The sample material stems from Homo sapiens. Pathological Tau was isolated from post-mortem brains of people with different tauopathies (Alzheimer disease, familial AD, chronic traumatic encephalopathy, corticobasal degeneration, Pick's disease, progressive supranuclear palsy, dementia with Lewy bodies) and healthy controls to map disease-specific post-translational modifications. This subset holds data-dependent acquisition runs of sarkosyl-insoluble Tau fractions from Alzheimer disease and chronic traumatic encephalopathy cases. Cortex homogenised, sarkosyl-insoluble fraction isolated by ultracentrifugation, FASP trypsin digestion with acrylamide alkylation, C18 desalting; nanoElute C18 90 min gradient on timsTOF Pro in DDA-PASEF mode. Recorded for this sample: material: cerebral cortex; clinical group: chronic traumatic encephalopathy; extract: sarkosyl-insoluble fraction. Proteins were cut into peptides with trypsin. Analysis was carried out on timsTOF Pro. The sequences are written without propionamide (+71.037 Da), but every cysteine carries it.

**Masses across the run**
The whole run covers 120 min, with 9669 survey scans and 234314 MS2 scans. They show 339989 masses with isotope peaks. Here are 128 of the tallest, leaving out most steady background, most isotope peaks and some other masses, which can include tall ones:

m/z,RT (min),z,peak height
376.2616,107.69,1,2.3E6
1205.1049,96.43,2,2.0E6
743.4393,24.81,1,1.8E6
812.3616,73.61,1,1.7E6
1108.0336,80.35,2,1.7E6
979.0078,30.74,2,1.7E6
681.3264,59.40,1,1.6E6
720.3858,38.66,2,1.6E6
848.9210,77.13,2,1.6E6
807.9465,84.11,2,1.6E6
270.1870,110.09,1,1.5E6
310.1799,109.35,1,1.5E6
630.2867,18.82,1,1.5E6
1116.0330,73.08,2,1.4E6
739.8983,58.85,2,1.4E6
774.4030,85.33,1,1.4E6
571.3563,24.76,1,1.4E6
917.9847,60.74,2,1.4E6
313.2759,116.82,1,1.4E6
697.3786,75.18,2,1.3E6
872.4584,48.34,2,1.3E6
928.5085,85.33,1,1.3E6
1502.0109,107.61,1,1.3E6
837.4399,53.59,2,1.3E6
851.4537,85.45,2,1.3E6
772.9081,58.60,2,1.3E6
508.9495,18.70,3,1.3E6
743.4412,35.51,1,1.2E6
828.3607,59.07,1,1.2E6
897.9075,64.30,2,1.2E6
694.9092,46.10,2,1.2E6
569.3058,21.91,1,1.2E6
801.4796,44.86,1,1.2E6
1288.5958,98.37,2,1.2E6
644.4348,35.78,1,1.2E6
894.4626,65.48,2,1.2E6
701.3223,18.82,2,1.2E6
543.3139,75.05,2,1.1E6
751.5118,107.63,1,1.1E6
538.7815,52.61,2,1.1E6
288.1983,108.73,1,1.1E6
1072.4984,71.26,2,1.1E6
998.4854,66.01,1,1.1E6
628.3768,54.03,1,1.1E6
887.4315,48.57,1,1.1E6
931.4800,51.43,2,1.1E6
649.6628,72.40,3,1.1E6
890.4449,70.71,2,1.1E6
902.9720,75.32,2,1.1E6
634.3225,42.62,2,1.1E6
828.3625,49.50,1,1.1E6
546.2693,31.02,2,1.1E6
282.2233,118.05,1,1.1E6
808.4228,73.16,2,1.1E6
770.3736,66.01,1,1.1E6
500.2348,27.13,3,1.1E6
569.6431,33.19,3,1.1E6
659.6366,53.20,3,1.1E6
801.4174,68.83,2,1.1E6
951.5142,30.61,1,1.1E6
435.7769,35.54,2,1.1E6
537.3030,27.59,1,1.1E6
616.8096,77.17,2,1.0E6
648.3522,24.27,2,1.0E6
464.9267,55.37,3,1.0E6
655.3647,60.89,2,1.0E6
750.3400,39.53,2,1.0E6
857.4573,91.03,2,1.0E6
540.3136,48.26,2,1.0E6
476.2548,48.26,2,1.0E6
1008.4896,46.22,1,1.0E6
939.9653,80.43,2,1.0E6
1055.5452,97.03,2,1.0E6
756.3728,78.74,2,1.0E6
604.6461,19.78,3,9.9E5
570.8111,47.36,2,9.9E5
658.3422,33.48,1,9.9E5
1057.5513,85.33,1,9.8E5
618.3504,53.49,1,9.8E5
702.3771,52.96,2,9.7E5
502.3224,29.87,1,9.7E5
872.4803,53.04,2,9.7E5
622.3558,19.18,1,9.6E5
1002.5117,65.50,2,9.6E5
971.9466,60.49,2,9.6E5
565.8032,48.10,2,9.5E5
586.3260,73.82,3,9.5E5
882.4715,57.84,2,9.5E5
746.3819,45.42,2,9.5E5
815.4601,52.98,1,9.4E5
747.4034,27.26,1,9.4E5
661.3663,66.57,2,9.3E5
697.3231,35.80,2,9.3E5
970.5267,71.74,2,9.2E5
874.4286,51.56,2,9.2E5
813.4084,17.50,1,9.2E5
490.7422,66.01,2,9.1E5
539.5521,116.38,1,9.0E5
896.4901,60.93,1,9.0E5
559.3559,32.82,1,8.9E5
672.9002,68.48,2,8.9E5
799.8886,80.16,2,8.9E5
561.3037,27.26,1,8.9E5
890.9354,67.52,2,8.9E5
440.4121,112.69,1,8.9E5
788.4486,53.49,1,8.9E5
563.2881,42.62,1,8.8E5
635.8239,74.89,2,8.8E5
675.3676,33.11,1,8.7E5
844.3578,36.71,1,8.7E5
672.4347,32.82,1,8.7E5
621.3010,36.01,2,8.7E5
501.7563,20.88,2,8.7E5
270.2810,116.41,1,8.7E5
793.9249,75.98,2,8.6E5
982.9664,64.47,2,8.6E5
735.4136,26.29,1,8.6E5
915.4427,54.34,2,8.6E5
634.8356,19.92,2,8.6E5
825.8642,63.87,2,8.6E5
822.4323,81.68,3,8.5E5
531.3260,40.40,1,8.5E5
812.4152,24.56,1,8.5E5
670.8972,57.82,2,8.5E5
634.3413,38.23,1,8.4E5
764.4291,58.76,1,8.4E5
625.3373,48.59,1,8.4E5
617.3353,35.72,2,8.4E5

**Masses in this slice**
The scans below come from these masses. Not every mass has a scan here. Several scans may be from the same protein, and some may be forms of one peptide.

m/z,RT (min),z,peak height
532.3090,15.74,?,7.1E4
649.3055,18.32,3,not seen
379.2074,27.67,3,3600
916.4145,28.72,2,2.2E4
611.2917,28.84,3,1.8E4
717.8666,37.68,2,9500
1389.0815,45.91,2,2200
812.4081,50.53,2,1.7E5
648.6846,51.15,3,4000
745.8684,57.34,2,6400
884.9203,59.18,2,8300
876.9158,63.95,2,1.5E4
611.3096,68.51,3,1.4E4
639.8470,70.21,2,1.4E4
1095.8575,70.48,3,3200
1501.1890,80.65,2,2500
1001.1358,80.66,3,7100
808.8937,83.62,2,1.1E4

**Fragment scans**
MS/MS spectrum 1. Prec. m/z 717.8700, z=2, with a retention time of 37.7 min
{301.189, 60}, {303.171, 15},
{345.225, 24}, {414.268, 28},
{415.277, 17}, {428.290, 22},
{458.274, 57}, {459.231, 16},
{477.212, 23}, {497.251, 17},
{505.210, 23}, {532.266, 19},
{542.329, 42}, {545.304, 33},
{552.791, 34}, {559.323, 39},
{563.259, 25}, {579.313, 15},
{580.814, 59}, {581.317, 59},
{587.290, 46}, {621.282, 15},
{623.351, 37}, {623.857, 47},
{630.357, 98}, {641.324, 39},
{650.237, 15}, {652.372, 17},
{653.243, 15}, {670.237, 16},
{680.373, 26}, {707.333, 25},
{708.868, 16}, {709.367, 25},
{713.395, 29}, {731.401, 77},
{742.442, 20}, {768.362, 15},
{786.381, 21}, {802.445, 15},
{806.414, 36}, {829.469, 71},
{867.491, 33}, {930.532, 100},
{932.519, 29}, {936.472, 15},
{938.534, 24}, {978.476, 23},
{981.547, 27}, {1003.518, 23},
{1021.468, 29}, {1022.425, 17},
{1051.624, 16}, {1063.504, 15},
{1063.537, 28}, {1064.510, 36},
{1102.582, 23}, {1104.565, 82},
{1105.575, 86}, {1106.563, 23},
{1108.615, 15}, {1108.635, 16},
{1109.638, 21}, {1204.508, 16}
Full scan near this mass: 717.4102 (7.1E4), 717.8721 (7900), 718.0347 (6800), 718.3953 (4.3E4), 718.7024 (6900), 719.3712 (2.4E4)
Assignment: SSGVCTSTVQLPGK
Conf.: 99%
Source protein: Retinol dehydrogenase 11 (RDH11, Q8TC12)
Peak identities:
* 301.189 = y3
* 414.268 = y4
* 542.329 = y5
* 742.442 = y7
* 829.469 = y8
* 930.532 = y9
* 1104.565 = y10
* 552.791 = y10^2
* 505.210 = b5
* 1021.468 = b10
* 477.212 = a5
* 708.868 = precursor-H2O^2
* 709.367 = precursor-NH3^2
* 1105.575 = y10 13C

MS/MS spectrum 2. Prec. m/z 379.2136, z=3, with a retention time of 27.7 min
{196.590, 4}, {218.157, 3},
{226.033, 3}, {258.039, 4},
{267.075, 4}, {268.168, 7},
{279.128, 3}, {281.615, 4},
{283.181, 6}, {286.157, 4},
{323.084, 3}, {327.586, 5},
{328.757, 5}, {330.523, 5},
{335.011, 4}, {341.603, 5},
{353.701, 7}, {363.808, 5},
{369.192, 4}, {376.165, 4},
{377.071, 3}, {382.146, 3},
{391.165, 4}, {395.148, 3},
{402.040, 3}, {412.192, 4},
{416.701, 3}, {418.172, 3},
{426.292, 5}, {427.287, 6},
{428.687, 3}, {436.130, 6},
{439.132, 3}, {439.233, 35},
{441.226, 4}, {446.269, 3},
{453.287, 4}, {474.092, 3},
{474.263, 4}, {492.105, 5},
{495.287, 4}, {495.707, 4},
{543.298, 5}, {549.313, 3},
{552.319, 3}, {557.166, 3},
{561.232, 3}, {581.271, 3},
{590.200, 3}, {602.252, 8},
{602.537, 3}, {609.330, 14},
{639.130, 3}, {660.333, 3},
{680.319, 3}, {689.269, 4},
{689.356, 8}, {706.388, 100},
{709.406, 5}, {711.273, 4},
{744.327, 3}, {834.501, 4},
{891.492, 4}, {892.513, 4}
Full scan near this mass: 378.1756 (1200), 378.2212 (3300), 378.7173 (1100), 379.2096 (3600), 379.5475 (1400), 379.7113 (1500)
Assignment: FPGKPGIYTR
Conf.: 98%
Source protein: Apolipoprotein B-100 (APOB, P04114)
Peak identities:
* 439.233 = y3
* 552.319 = y4
* 609.330 = y5
* 706.388 = y6
* 353.701 = y6^2
* 891.492 = y8
* 689.356 = y6-NH3
* 268.168 = internal-PGI

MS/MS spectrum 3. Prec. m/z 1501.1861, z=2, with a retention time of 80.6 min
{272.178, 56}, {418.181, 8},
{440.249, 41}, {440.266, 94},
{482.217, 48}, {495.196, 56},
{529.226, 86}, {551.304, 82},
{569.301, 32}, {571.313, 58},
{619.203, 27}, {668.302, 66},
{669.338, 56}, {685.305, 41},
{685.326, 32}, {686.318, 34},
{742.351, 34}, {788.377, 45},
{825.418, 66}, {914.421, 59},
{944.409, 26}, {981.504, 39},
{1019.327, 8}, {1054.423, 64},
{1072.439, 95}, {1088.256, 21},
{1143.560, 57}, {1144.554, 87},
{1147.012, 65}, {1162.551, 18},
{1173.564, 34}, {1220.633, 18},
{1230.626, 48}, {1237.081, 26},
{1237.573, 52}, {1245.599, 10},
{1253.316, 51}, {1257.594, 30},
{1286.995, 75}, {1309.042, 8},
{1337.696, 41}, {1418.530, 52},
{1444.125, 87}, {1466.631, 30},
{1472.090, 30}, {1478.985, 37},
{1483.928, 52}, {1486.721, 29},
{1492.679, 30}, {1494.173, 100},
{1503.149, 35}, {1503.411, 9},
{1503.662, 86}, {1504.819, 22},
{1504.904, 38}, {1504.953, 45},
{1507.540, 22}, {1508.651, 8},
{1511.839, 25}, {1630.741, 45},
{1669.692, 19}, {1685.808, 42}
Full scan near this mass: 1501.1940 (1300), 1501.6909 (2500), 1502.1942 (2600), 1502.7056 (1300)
Assignment: DQGEVGVEEEPFALGAEASNFQQEPAPR
Conf.: 90%
Source protein: Synaptopodin (SYNPO, Q8N3V7)
Peak identities:
* 440.266 = y4
* 569.301 = y5
* 825.418 = y7
* 1173.564 = y10
* 1685.808 = y16
* 1237.081 = y23^2
* 529.226 = b5
* 685.305 = b7
* 1072.439 = b10
* 742.351 = y14-H2O^2
* 1054.423 = b10-H2O
* 1492.679 = precursor-NH3^2
* 1237.573 = y23^2 13C

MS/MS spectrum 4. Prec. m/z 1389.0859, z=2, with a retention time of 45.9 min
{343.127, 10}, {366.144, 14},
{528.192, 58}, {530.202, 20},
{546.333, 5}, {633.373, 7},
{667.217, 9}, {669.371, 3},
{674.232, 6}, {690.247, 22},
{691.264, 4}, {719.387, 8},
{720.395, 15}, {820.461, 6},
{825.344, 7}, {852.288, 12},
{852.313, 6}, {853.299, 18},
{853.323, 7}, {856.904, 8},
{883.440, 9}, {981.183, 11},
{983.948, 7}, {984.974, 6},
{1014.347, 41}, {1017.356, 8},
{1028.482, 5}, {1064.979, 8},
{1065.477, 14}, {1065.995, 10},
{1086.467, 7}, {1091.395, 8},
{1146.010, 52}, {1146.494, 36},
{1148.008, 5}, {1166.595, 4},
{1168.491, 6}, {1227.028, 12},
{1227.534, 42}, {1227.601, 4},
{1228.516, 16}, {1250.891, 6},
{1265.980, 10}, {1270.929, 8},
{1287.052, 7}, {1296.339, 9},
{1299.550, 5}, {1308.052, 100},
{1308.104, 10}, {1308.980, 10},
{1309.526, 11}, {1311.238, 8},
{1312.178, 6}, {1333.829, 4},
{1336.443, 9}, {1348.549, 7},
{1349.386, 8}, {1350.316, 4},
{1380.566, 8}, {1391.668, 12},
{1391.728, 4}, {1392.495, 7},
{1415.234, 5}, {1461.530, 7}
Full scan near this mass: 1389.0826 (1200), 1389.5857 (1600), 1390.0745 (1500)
Assignment: unassigned

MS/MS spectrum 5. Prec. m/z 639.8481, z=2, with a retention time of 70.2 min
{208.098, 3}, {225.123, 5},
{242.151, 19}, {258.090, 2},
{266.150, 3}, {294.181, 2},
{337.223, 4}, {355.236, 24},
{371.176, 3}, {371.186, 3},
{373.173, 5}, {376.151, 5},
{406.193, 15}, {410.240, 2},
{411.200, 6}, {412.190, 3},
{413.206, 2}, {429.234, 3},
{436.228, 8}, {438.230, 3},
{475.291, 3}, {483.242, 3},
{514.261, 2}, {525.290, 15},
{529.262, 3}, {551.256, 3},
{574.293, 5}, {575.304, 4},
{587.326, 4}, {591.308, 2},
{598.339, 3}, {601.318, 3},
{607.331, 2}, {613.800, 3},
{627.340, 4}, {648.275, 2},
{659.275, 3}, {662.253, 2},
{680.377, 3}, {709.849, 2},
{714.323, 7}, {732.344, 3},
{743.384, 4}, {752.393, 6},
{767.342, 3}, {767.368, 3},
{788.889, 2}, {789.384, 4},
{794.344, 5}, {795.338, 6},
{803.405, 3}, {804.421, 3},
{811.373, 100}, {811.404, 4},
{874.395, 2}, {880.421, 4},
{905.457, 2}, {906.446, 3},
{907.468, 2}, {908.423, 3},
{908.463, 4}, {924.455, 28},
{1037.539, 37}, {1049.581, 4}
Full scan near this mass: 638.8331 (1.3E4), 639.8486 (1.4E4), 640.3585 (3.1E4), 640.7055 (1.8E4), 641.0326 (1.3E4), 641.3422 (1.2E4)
Assignment: IQIIPYDFNR
Conf.: 99%
Source protein: Receptor-type tyrosine-protein phosphatase epsilon (PTPRE, P23469)
Peak identities:
* 436.228 = y3
* 551.256 = y4
* 714.323 = y5
* 811.373 = y6
* 406.193 = y6^2
* 924.455 = y7
* 1037.539 = y8
* 242.151 = b2
* 355.236 = b3
* 794.344 = y6-NH3
* 906.446 = y7-H2O
* 574.293 = y9-H2O^2
* 225.123 = b2-NH3
* 337.223 = b3-H2O
* 376.151 = internal-PYD

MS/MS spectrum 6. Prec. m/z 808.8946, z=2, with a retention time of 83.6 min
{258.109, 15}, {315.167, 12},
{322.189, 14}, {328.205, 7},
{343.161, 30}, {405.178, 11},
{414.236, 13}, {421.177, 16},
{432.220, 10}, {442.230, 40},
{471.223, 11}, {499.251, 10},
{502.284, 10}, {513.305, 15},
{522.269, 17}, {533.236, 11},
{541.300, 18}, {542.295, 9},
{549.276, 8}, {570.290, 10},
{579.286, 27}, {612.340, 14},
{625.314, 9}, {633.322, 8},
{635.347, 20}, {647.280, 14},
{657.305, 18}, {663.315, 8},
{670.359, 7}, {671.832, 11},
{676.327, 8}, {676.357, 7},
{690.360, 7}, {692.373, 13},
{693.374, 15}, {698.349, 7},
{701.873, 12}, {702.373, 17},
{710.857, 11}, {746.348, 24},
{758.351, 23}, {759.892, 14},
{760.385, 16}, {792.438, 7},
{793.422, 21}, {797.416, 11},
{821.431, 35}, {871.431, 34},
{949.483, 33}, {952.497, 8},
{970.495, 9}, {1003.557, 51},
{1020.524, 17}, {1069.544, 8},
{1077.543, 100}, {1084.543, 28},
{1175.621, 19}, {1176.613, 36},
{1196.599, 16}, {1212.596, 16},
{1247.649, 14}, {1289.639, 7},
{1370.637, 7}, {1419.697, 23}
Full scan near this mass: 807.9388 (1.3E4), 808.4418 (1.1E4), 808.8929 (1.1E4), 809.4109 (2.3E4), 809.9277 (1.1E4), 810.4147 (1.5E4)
Assignment: DAAFQNVLTHVCLD
Conf.: 99%
Source protein: Outer mitochondrial transmembrane helix translocase (ATAD1, Q8NBU5)
Peak identities:
* 421.177 = y3
* 657.305 = y5
* 758.351 = y6
* 871.431 = y7
* 970.495 = y8
* 1084.543 = y9
* 1212.596 = y10
* 258.109 = b3
* 405.178 = b4
* 533.236 = b5
* 647.280 = b6
* 746.348 = b7
* 549.276 = b10^2
* 1196.599 = b11
* 1370.637 = b12
* 952.497 = y8-H2O
* 671.832 = y11-NH3^2
Apparently also in the isolation window: LVINGNPITIFQER (2+), giving y3 432.220, y4 579.286, y5 692.373, y6 793.422, y8 1003.557

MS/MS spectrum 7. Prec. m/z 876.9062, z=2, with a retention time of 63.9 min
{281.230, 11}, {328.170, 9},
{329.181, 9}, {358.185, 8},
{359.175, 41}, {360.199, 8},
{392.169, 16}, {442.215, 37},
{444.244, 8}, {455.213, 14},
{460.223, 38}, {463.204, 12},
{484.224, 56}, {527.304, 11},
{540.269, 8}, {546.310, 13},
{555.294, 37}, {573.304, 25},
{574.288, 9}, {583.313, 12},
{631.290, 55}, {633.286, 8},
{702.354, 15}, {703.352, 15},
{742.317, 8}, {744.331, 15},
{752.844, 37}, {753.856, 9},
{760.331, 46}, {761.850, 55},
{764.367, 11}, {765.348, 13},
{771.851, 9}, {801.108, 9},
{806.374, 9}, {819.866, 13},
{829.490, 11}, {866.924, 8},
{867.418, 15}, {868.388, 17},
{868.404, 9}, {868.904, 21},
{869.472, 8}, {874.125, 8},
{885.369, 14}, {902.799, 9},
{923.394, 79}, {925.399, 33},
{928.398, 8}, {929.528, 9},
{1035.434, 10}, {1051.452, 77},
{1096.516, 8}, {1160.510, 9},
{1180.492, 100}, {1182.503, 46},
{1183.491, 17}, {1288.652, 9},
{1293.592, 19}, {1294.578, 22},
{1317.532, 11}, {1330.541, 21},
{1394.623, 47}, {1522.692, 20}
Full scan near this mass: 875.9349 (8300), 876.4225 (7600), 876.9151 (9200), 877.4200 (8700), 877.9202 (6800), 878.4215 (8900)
Assignment: MVQTLEQYEFCYK
Conf.: 99%
Source protein: Receptor-type tyrosine-protein phosphatase epsilon (PTPRE, P23469) (or a close relative)
Peak identities:
* 484.224 = y3
* 631.290 = y4
* 760.331 = y5
* 923.394 = y6
* 1051.452 = y7
* 1180.492 = y8
* 1293.592 = y9
* 1394.623 = y10
* 1522.692 = y11
* 761.850 = y11^2
* 359.175 = b3
* 460.223 = b4
* 573.304 = b5
* 702.354 = b6
* 742.317 = y5-H2O
* 752.844 = y11-H2O^2
* 442.215 = b4-H2O
* 555.294 = b5-H2O
* 868.388 = precursor-NH3^2
* 329.181 = internal-VQT

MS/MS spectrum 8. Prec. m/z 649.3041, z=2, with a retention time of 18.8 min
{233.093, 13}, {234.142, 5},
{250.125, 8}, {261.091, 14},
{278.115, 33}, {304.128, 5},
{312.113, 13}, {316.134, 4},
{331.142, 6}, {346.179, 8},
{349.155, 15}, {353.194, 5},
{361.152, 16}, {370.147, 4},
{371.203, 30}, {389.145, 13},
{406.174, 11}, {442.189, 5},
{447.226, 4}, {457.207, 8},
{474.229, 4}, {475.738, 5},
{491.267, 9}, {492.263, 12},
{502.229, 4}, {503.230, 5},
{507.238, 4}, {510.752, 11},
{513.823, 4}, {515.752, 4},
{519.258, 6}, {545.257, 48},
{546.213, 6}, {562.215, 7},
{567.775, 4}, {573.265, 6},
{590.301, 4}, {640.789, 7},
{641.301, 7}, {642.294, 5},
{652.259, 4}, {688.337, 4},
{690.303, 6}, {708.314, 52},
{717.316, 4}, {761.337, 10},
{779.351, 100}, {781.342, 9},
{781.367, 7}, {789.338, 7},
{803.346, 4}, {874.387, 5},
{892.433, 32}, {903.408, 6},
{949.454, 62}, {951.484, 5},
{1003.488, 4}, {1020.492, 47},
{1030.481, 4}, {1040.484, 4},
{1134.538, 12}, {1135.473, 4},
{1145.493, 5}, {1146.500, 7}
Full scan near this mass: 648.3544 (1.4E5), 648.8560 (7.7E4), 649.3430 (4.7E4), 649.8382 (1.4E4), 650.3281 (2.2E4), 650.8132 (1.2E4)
Assignment: YNAGLAYCHSK
Conf.: 99%
Source protein: Retinol dehydrogenase 11 (RDH11, Q8TC12)
Peak identities:
* 234.142 = y2
* 371.203 = y3
* 545.257 = y4
* 708.314 = y5
* 779.351 = y6
* 892.433 = y7
* 949.454 = y8
* 1020.492 = y9
* 510.752 = y9^2
* 1134.538 = y10
* 567.775 = y10^2
* 278.115 = b2
* 349.155 = b3
* 406.174 = b4
* 519.258 = b5
* 590.301 = b6
* 353.194 = y3-H2O
* 690.303 = y5-H2O
* 761.337 = y6-H2O
* 261.091 = b2-NH3
* 331.142 = b3-H2O
* 389.145 = b4-NH3
* 502.229 = b5-NH3
* 573.265 = b6-NH3
* 640.789 = precursor-NH3^2
* 312.113 = internal-CH
* 546.213 = internal-AYCH

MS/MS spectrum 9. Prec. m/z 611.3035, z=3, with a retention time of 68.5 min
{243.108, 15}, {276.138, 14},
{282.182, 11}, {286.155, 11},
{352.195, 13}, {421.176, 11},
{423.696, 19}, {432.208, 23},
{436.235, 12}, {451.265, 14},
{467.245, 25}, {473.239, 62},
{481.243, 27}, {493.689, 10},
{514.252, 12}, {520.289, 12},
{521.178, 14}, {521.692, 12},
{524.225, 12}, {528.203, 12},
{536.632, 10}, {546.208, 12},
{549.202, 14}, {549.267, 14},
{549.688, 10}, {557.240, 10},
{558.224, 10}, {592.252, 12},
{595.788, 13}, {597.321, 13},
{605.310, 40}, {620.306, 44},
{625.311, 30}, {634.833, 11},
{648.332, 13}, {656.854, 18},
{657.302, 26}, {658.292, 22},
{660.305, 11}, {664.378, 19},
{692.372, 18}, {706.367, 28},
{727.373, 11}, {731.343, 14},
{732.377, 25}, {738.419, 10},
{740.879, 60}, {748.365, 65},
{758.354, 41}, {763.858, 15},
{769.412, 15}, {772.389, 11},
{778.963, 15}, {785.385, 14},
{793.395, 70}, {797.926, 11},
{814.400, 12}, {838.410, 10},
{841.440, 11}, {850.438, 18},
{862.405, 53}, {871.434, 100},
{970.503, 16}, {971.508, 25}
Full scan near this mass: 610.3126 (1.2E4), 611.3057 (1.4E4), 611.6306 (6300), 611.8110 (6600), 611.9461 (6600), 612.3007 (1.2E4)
Compared with scan 6, the neutral mass is about 215.11 Da heavier. The peaks in common include scan 6's y3, y5, y6, y7 and y8. Shifted by that mass: that scan's b4 to 620.306 (b6 here), b5 to 748.365 (b7 here), b6 to 862.405 (b8 here).
Assignment: SKDAAFQNVLTHVCLD
Conf.: 99%
Source protein: Outer mitochondrial transmembrane helix translocase (ATAD1, Q8NBU5)
Peak identities:
* 421.176 = y3
* 657.302 = y5
* 758.354 = y6
* 871.434 = y7
* 970.503 = y8
* 473.239 = b5
* 620.306 = b6
* 748.365 = b7
* 862.405 = b8
* 481.243 = b9^2
* 706.367 = b13^2
* 793.395 = b14^2
* 731.343 = b7-NH3
* 648.332 = b12-NH3^2
* 605.310 = precursor-H2O^3
* 243.108 = internal-QN
* 451.265 = internal-VLTH

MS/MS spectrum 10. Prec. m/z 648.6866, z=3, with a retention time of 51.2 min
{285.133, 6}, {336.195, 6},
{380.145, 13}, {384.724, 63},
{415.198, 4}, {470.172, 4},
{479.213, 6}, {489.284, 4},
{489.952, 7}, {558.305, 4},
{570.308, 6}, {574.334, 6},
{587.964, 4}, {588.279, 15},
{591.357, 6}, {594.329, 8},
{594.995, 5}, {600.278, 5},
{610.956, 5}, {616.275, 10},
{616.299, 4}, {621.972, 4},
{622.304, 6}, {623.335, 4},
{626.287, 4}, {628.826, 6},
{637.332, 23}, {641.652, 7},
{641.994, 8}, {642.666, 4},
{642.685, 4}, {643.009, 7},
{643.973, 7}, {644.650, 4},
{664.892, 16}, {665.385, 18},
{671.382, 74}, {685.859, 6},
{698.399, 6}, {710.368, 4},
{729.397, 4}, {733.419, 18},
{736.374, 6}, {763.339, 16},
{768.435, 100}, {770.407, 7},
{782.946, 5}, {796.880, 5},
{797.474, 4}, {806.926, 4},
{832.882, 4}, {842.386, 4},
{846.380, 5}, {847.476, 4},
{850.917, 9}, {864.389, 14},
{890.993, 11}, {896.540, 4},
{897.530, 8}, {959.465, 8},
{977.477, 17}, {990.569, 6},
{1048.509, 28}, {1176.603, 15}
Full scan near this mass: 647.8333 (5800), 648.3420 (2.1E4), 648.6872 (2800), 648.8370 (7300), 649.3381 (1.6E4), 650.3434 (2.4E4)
Assignment: YSEVHFTLAKPPSVVNR
Conf.: 99%
Source protein: Synaptopodin (SYNPO, Q8N3V7)
Peak identities:
* 574.334 = y5
* 671.382 = y6
* 336.195 = y6^2
* 768.435 = y7
* 384.724 = y7^2
* 896.540 = y8
* 591.357 = y11^2
* 664.892 = y12^2
* 733.419 = y13^2
* 782.946 = y14^2
* 847.476 = y15^2
* 890.993 = y16^2
* 594.329 = y16^3
* 380.145 = b3
* 479.213 = b4
* 616.275 = b5
* 763.339 = b6
* 864.389 = b7
* 977.477 = b8
* 1048.509 = b9
* 1176.603 = b10
* 637.332 = b11^2
* 685.859 = b12^2
* 846.380 = b7-H2O
* 959.465 = b8-H2O
* 628.826 = b11-NH3^2
* 770.407 = b14-NH3^2
* 588.279 = a5
* 642.685 = precursor-H2O^3
* 643.009 = precursor-NH3^3
* 285.133 = internal-HF

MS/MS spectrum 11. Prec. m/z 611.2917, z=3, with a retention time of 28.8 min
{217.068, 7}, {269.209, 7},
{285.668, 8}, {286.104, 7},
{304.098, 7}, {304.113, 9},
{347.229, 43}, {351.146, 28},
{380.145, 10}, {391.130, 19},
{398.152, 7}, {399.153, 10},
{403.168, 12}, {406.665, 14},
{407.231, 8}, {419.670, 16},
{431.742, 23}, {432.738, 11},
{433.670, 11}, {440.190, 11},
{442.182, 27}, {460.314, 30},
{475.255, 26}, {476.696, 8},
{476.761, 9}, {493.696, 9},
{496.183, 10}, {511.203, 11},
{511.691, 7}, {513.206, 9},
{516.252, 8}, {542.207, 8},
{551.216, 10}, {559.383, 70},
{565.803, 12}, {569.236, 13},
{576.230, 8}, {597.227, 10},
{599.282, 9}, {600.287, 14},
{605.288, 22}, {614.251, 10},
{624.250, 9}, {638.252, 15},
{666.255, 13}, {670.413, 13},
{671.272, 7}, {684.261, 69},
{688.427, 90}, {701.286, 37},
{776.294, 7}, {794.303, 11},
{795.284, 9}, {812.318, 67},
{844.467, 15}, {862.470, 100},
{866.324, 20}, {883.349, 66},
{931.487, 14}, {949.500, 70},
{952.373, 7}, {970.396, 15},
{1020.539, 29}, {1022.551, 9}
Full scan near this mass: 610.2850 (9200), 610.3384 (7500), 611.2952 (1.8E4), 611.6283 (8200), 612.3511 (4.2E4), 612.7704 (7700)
Assignment: STHNEDQASCEVLTVK
Conf.: 99%
Source protein: Protein phosphatase 1H (PPM1H, Q9ULR3)
Peak identities:
* 347.229 = y3
* 460.314 = y4
* 559.383 = y5
* 688.427 = y6
* 862.470 = y7
* 431.742 = y7^2
* 949.500 = y8
* 475.255 = y8^2
* 1020.539 = y9
* 440.190 = b4
* 569.236 = b5
* 684.261 = b6
* 812.318 = b7
* 406.665 = b7^2
* 883.349 = b8
* 442.182 = b8^2
* 970.396 = b9
* 670.413 = y6-H2O
* 844.467 = y7-H2O
* 931.487 = y8-H2O
* 565.803 = y10-H2O^2
* 551.216 = b5-H2O
* 666.255 = b6-H2O
* 794.303 = b7-H2O
* 795.284 = b7-NH3
* 398.152 = b7-NH3^2
* 866.324 = b8-NH3
* 433.670 = b8-NH3^2
* 952.373 = b9-H2O
* 476.696 = b9-H2O^2
* 605.288 = precursor-H2O^3
* 304.098 = internal-CE
* 391.130 = internal-SCE
* 403.168 = internal-CEV
* 496.183 = internal-HNED
* 516.252 = internal-CEVL

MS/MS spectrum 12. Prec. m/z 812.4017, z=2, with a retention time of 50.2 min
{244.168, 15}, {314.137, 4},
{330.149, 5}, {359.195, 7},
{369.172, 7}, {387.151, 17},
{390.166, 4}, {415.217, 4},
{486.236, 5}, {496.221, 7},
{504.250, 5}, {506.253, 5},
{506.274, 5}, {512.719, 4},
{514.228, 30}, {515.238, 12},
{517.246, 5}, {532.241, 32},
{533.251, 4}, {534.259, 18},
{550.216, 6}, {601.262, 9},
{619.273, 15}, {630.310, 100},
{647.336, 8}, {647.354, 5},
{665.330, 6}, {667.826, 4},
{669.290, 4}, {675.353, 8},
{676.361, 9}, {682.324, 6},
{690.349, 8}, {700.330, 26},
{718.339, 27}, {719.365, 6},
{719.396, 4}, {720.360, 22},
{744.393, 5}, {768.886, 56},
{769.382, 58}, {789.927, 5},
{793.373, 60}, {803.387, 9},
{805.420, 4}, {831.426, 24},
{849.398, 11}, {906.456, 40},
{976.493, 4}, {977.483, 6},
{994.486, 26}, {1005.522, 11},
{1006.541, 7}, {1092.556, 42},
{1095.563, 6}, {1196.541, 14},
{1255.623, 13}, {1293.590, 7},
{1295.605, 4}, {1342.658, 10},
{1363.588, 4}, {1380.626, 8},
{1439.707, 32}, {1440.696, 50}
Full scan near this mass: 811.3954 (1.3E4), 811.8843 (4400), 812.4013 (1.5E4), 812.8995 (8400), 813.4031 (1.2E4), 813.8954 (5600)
Assignment: SPPSYSVLYPSSDPK
Conf.: 99%
Source protein: Synaptopodin (SYNPO, Q8N3V7)
Peak identities:
* 244.168 = y2
* 359.195 = y3
* 533.251 = y5
* 630.310 = y6
* 793.373 = y7
* 906.456 = y8
* 1005.522 = y9
* 1092.556 = y10
* 1255.623 = y11
* 1342.658 = y12
* 1439.707 = y13
* 720.360 = y13^2
* 768.886 = y14^2
* 369.172 = b4
* 532.241 = b5
* 619.273 = b6
* 718.339 = b7
* 831.426 = b8
* 994.486 = b9
* 1380.626 = b13
* 515.238 = y5-H2O
* 514.228 = b5-H2O
* 601.262 = b6-H2O
* 700.330 = b7-H2O
* 976.493 = b9-H2O
* 690.349 = a7
* 803.387 = precursor-H2O^2
* 387.151 = internal-PSSD
* 534.259 = internal-PSYSV
* 647.336 = internal-PSYSVL
* 769.382 = y14^2 13C

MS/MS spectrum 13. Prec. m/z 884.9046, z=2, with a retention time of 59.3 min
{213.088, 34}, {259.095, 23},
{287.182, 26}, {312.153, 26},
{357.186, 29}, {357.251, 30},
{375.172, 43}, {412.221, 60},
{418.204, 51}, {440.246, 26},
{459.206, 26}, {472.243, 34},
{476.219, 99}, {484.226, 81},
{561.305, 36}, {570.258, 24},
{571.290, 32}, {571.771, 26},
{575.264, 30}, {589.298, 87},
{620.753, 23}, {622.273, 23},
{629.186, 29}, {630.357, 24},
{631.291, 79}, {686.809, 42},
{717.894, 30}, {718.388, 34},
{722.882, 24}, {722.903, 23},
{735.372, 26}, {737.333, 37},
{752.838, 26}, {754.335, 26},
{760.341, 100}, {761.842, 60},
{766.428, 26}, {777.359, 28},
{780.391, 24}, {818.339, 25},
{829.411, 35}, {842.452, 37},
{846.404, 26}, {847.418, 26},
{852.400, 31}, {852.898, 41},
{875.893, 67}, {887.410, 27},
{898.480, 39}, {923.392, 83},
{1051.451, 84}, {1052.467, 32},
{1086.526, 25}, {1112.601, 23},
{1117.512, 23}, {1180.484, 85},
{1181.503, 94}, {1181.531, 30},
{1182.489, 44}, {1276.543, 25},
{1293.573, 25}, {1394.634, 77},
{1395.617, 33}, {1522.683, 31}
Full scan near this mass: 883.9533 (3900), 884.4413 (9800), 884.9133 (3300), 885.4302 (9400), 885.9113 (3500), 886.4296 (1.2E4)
Compared with scan 7, the neutral mass is about 16.00 Da heavier. Shared peaks include scan 7's y5, y6, y7, y8, y9, y10, y11 and y11^2. Shifted by that mass: that scan's b3 to 375.172, b4 to 476.219, b5 to 589.298.
Assignment: M[Oxidation]VQTLEQYEFCYK
Conf.: 99%
Source protein: Receptor-type tyrosine-protein phosphatase epsilon (PTPRE, P23469) (or a close relative)
Peak identities:
* 484.226 = y3
* 631.291 = y4
* 760.341 = y5
* 923.392 = y6
* 1051.451 = y7
* 1180.484 = y8
* 1293.573 = y9
* 1394.634 = y10
* 1522.683 = y11
* 761.842 = y11^2
* 375.172 = b3
* 476.219 = b4
* 589.298 = b5
* 846.404 = b7
* 1276.543 = y9-NH3
* 752.838 = y11-H2O^2
* 412.221 = b4-CH4SO
* 571.290 = b5-H2O
* 1395.617 = b11-CH4SO
* 561.305 = a5
* 852.898 = precursor-CH4SO^2
* 875.893 = precursor-H2O^2
* 472.243 = internal-QTLE

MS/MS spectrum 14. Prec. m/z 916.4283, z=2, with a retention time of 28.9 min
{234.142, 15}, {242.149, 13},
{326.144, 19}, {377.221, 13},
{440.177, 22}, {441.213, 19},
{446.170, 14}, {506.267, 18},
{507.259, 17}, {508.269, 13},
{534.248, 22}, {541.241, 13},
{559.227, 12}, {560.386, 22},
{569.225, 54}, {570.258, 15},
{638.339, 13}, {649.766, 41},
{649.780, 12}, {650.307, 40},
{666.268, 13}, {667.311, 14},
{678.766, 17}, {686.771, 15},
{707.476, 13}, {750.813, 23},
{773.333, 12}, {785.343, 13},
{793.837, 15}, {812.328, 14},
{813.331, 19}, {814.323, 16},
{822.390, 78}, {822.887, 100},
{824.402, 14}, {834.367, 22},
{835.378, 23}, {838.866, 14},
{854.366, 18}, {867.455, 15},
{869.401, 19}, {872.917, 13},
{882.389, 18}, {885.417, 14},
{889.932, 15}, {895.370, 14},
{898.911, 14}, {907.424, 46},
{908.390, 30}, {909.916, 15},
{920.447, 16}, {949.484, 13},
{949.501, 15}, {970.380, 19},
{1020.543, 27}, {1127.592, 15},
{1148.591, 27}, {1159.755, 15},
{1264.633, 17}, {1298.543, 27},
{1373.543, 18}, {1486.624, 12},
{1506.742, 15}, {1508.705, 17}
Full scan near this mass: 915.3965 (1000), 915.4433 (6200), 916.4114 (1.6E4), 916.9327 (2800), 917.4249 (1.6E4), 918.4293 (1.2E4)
The same neutral mass as scan 11, in a different charge state and at about the same time. Shared peaks include that scan's b5, b7, b9, y8 and y9.
Assignment: STHNEDQASCEVLTVK
Conf.: 99%
Source protein: Protein phosphatase 1H (PPM1H, Q9ULR3)
Peak identities:
* 949.501 = y8
* 1020.543 = y9
* 1148.591 = y10
* 822.390 = y14^2
* 872.917 = y15^2
* 326.144 = b3
* 569.225 = b5
* 812.328 = b7
* 970.380 = b9
* 686.771 = b12^2
* 793.837 = b14^2
* 785.343 = b14-NH3^2
* 834.367 = b15-H2O^2
* 907.424 = precursor-H2O^2
* 822.887 = y14^2 13C

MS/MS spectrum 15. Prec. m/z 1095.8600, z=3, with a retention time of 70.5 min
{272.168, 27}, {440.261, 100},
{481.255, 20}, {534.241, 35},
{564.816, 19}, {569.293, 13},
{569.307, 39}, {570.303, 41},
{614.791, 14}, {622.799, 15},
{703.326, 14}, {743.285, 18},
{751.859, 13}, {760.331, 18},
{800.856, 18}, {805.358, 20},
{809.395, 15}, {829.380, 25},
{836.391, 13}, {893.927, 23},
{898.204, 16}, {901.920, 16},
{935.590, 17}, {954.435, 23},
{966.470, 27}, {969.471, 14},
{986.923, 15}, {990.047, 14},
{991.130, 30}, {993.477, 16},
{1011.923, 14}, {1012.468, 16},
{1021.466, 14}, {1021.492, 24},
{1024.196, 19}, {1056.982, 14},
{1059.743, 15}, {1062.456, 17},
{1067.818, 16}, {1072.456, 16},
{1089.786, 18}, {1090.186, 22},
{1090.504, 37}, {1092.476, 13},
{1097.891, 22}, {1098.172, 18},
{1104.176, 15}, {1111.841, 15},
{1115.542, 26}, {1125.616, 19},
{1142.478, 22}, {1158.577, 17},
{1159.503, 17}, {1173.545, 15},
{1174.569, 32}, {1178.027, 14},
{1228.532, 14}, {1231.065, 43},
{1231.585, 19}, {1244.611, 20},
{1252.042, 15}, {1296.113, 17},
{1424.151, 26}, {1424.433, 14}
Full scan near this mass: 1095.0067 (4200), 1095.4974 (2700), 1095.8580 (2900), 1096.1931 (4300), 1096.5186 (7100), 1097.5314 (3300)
Relative to scan 3, the neutral mass is about 284.20 Da heavier. The peaks in common include that scan's y4, y5 and y10.
Assignment: QRDQGEVGVEEEPFALGAEASNFQQEPAPR
Conf.: 90%
Source protein: Synaptopodin (SYNPO, Q8N3V7)
Peak identities:
* 272.168 = y2
* 440.261 = y4
* 569.307 = y5
* 1173.545 = y10
* 1244.611 = y11
* 622.799 = y11^2
* 969.471 = b9
* 800.856 = b14^2
* 836.391 = b15^2
* 1021.466 = b19^2
* 1056.982 = b20^2
* 1231.065 = b23^2
* 1021.492 = y19-NH3^2
* 1012.468 = b19-H2O^2
* 1090.186 = precursor-NH3^3

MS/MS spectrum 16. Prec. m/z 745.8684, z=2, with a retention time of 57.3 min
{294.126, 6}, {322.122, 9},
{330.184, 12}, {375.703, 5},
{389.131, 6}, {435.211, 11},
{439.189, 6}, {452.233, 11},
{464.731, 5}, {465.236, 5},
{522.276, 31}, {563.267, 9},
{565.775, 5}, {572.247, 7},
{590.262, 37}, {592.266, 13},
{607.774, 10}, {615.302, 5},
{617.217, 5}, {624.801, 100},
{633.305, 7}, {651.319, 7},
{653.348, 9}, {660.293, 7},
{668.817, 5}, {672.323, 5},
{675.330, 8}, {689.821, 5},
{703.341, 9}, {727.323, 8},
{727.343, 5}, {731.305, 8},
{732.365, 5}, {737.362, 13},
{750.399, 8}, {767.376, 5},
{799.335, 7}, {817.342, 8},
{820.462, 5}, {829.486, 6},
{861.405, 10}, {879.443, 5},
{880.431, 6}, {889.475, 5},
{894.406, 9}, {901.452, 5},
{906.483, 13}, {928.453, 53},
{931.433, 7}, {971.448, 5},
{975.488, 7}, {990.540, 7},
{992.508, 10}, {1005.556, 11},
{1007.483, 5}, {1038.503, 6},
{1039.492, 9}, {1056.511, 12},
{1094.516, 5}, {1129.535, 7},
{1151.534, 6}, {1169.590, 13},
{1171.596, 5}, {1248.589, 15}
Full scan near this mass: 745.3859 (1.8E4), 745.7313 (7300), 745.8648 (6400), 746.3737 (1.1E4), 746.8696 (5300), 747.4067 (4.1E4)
Assignment: FCIQPQLPDGCK
Conf.: 99%
Source protein: Receptor-type tyrosine-protein phosphatase epsilon (PTPRE, P23469)
Peak identities:
* 590.262 = y5
* 703.341 = y6
* 928.453 = y8
* 464.731 = y8^2
* 1056.511 = y9
* 1169.590 = y10
* 672.323 = y11^2
* 322.122 = b2
* 435.211 = b3
* 563.267 = b4
* 901.452 = b7
* 572.247 = y5-H2O
* 1038.503 = y9-H2O
* 1039.492 = y9-NH3
* 294.126 = a2
* 737.362 = precursor-NH3^2
* 465.236 = y8^2 13C

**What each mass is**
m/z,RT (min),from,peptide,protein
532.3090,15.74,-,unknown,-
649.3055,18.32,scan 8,YNAGLAYCHSK,RDH11
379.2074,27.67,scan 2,FPGKPGIYTR,APOB
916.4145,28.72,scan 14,STHNEDQASCEVLTVK,PPM1H
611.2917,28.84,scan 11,STHNEDQASCEVLTVK,PPM1H
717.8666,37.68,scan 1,SSGVCTSTVQLPGK,RDH11
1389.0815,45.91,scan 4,unknown,-
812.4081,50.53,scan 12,SPPSYSVLYPSSDPK,SYNPO
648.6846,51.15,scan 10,YSEVHFTLAKPPSVVNR,SYNPO
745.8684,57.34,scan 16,FCIQPQLPDGCK,PTPRE
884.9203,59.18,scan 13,M[Oxidation]VQTLEQYEFCYK,PTPRE (or a close relative)
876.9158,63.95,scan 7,MVQTLEQYEFCYK,PTPRE (or a close relative)
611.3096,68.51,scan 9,SKDAAFQNVLTHVCLD,ATAD1
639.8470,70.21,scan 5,IQIIPYDFNR,PTPRE
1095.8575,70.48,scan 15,QRDQGEVGVEEEPFALGAEASNFQQEPAPR,SYNPO
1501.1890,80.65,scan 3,DQGEVGVEEEPFALGAEASNFQQEPAPR,SYNPO
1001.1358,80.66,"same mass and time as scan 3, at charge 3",DQGEVGVEEEPFALGAEASNFQQEPAPR,SYNPO
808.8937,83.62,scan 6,DAAFQNVLTHVCLD,ATAD1

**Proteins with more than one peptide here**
- Scans 1 and 8: 2 peptides of Retinol dehydrogenase 11 (RDH11, Q8TC12). These scans cover residues 29-42 and 196-206 of its 318 residues.
- Scans 3, 10, 12 and 15: 4 peptides of Synaptopodin (SYNPO, Q8N3V7). These scans cover residues 466-482, 580-594 and 652-681 of its 929 residues.
- Scans 5, 7, 13 and 16: 3 peptides of Receptor-type tyrosine-protein phosphatase epsilon (PTPRE, P23469). These scans cover residues 277-288, 458-467 and 672-684 of its 700 residues. 1 of the peptides could also come from a close relative.
- Scans 6 and 9: 2 peptides of Outer mitochondrial transmembrane helix translocase (ATAD1, Q8NBU5). These scans cover residues 346-361 of its 361 residues.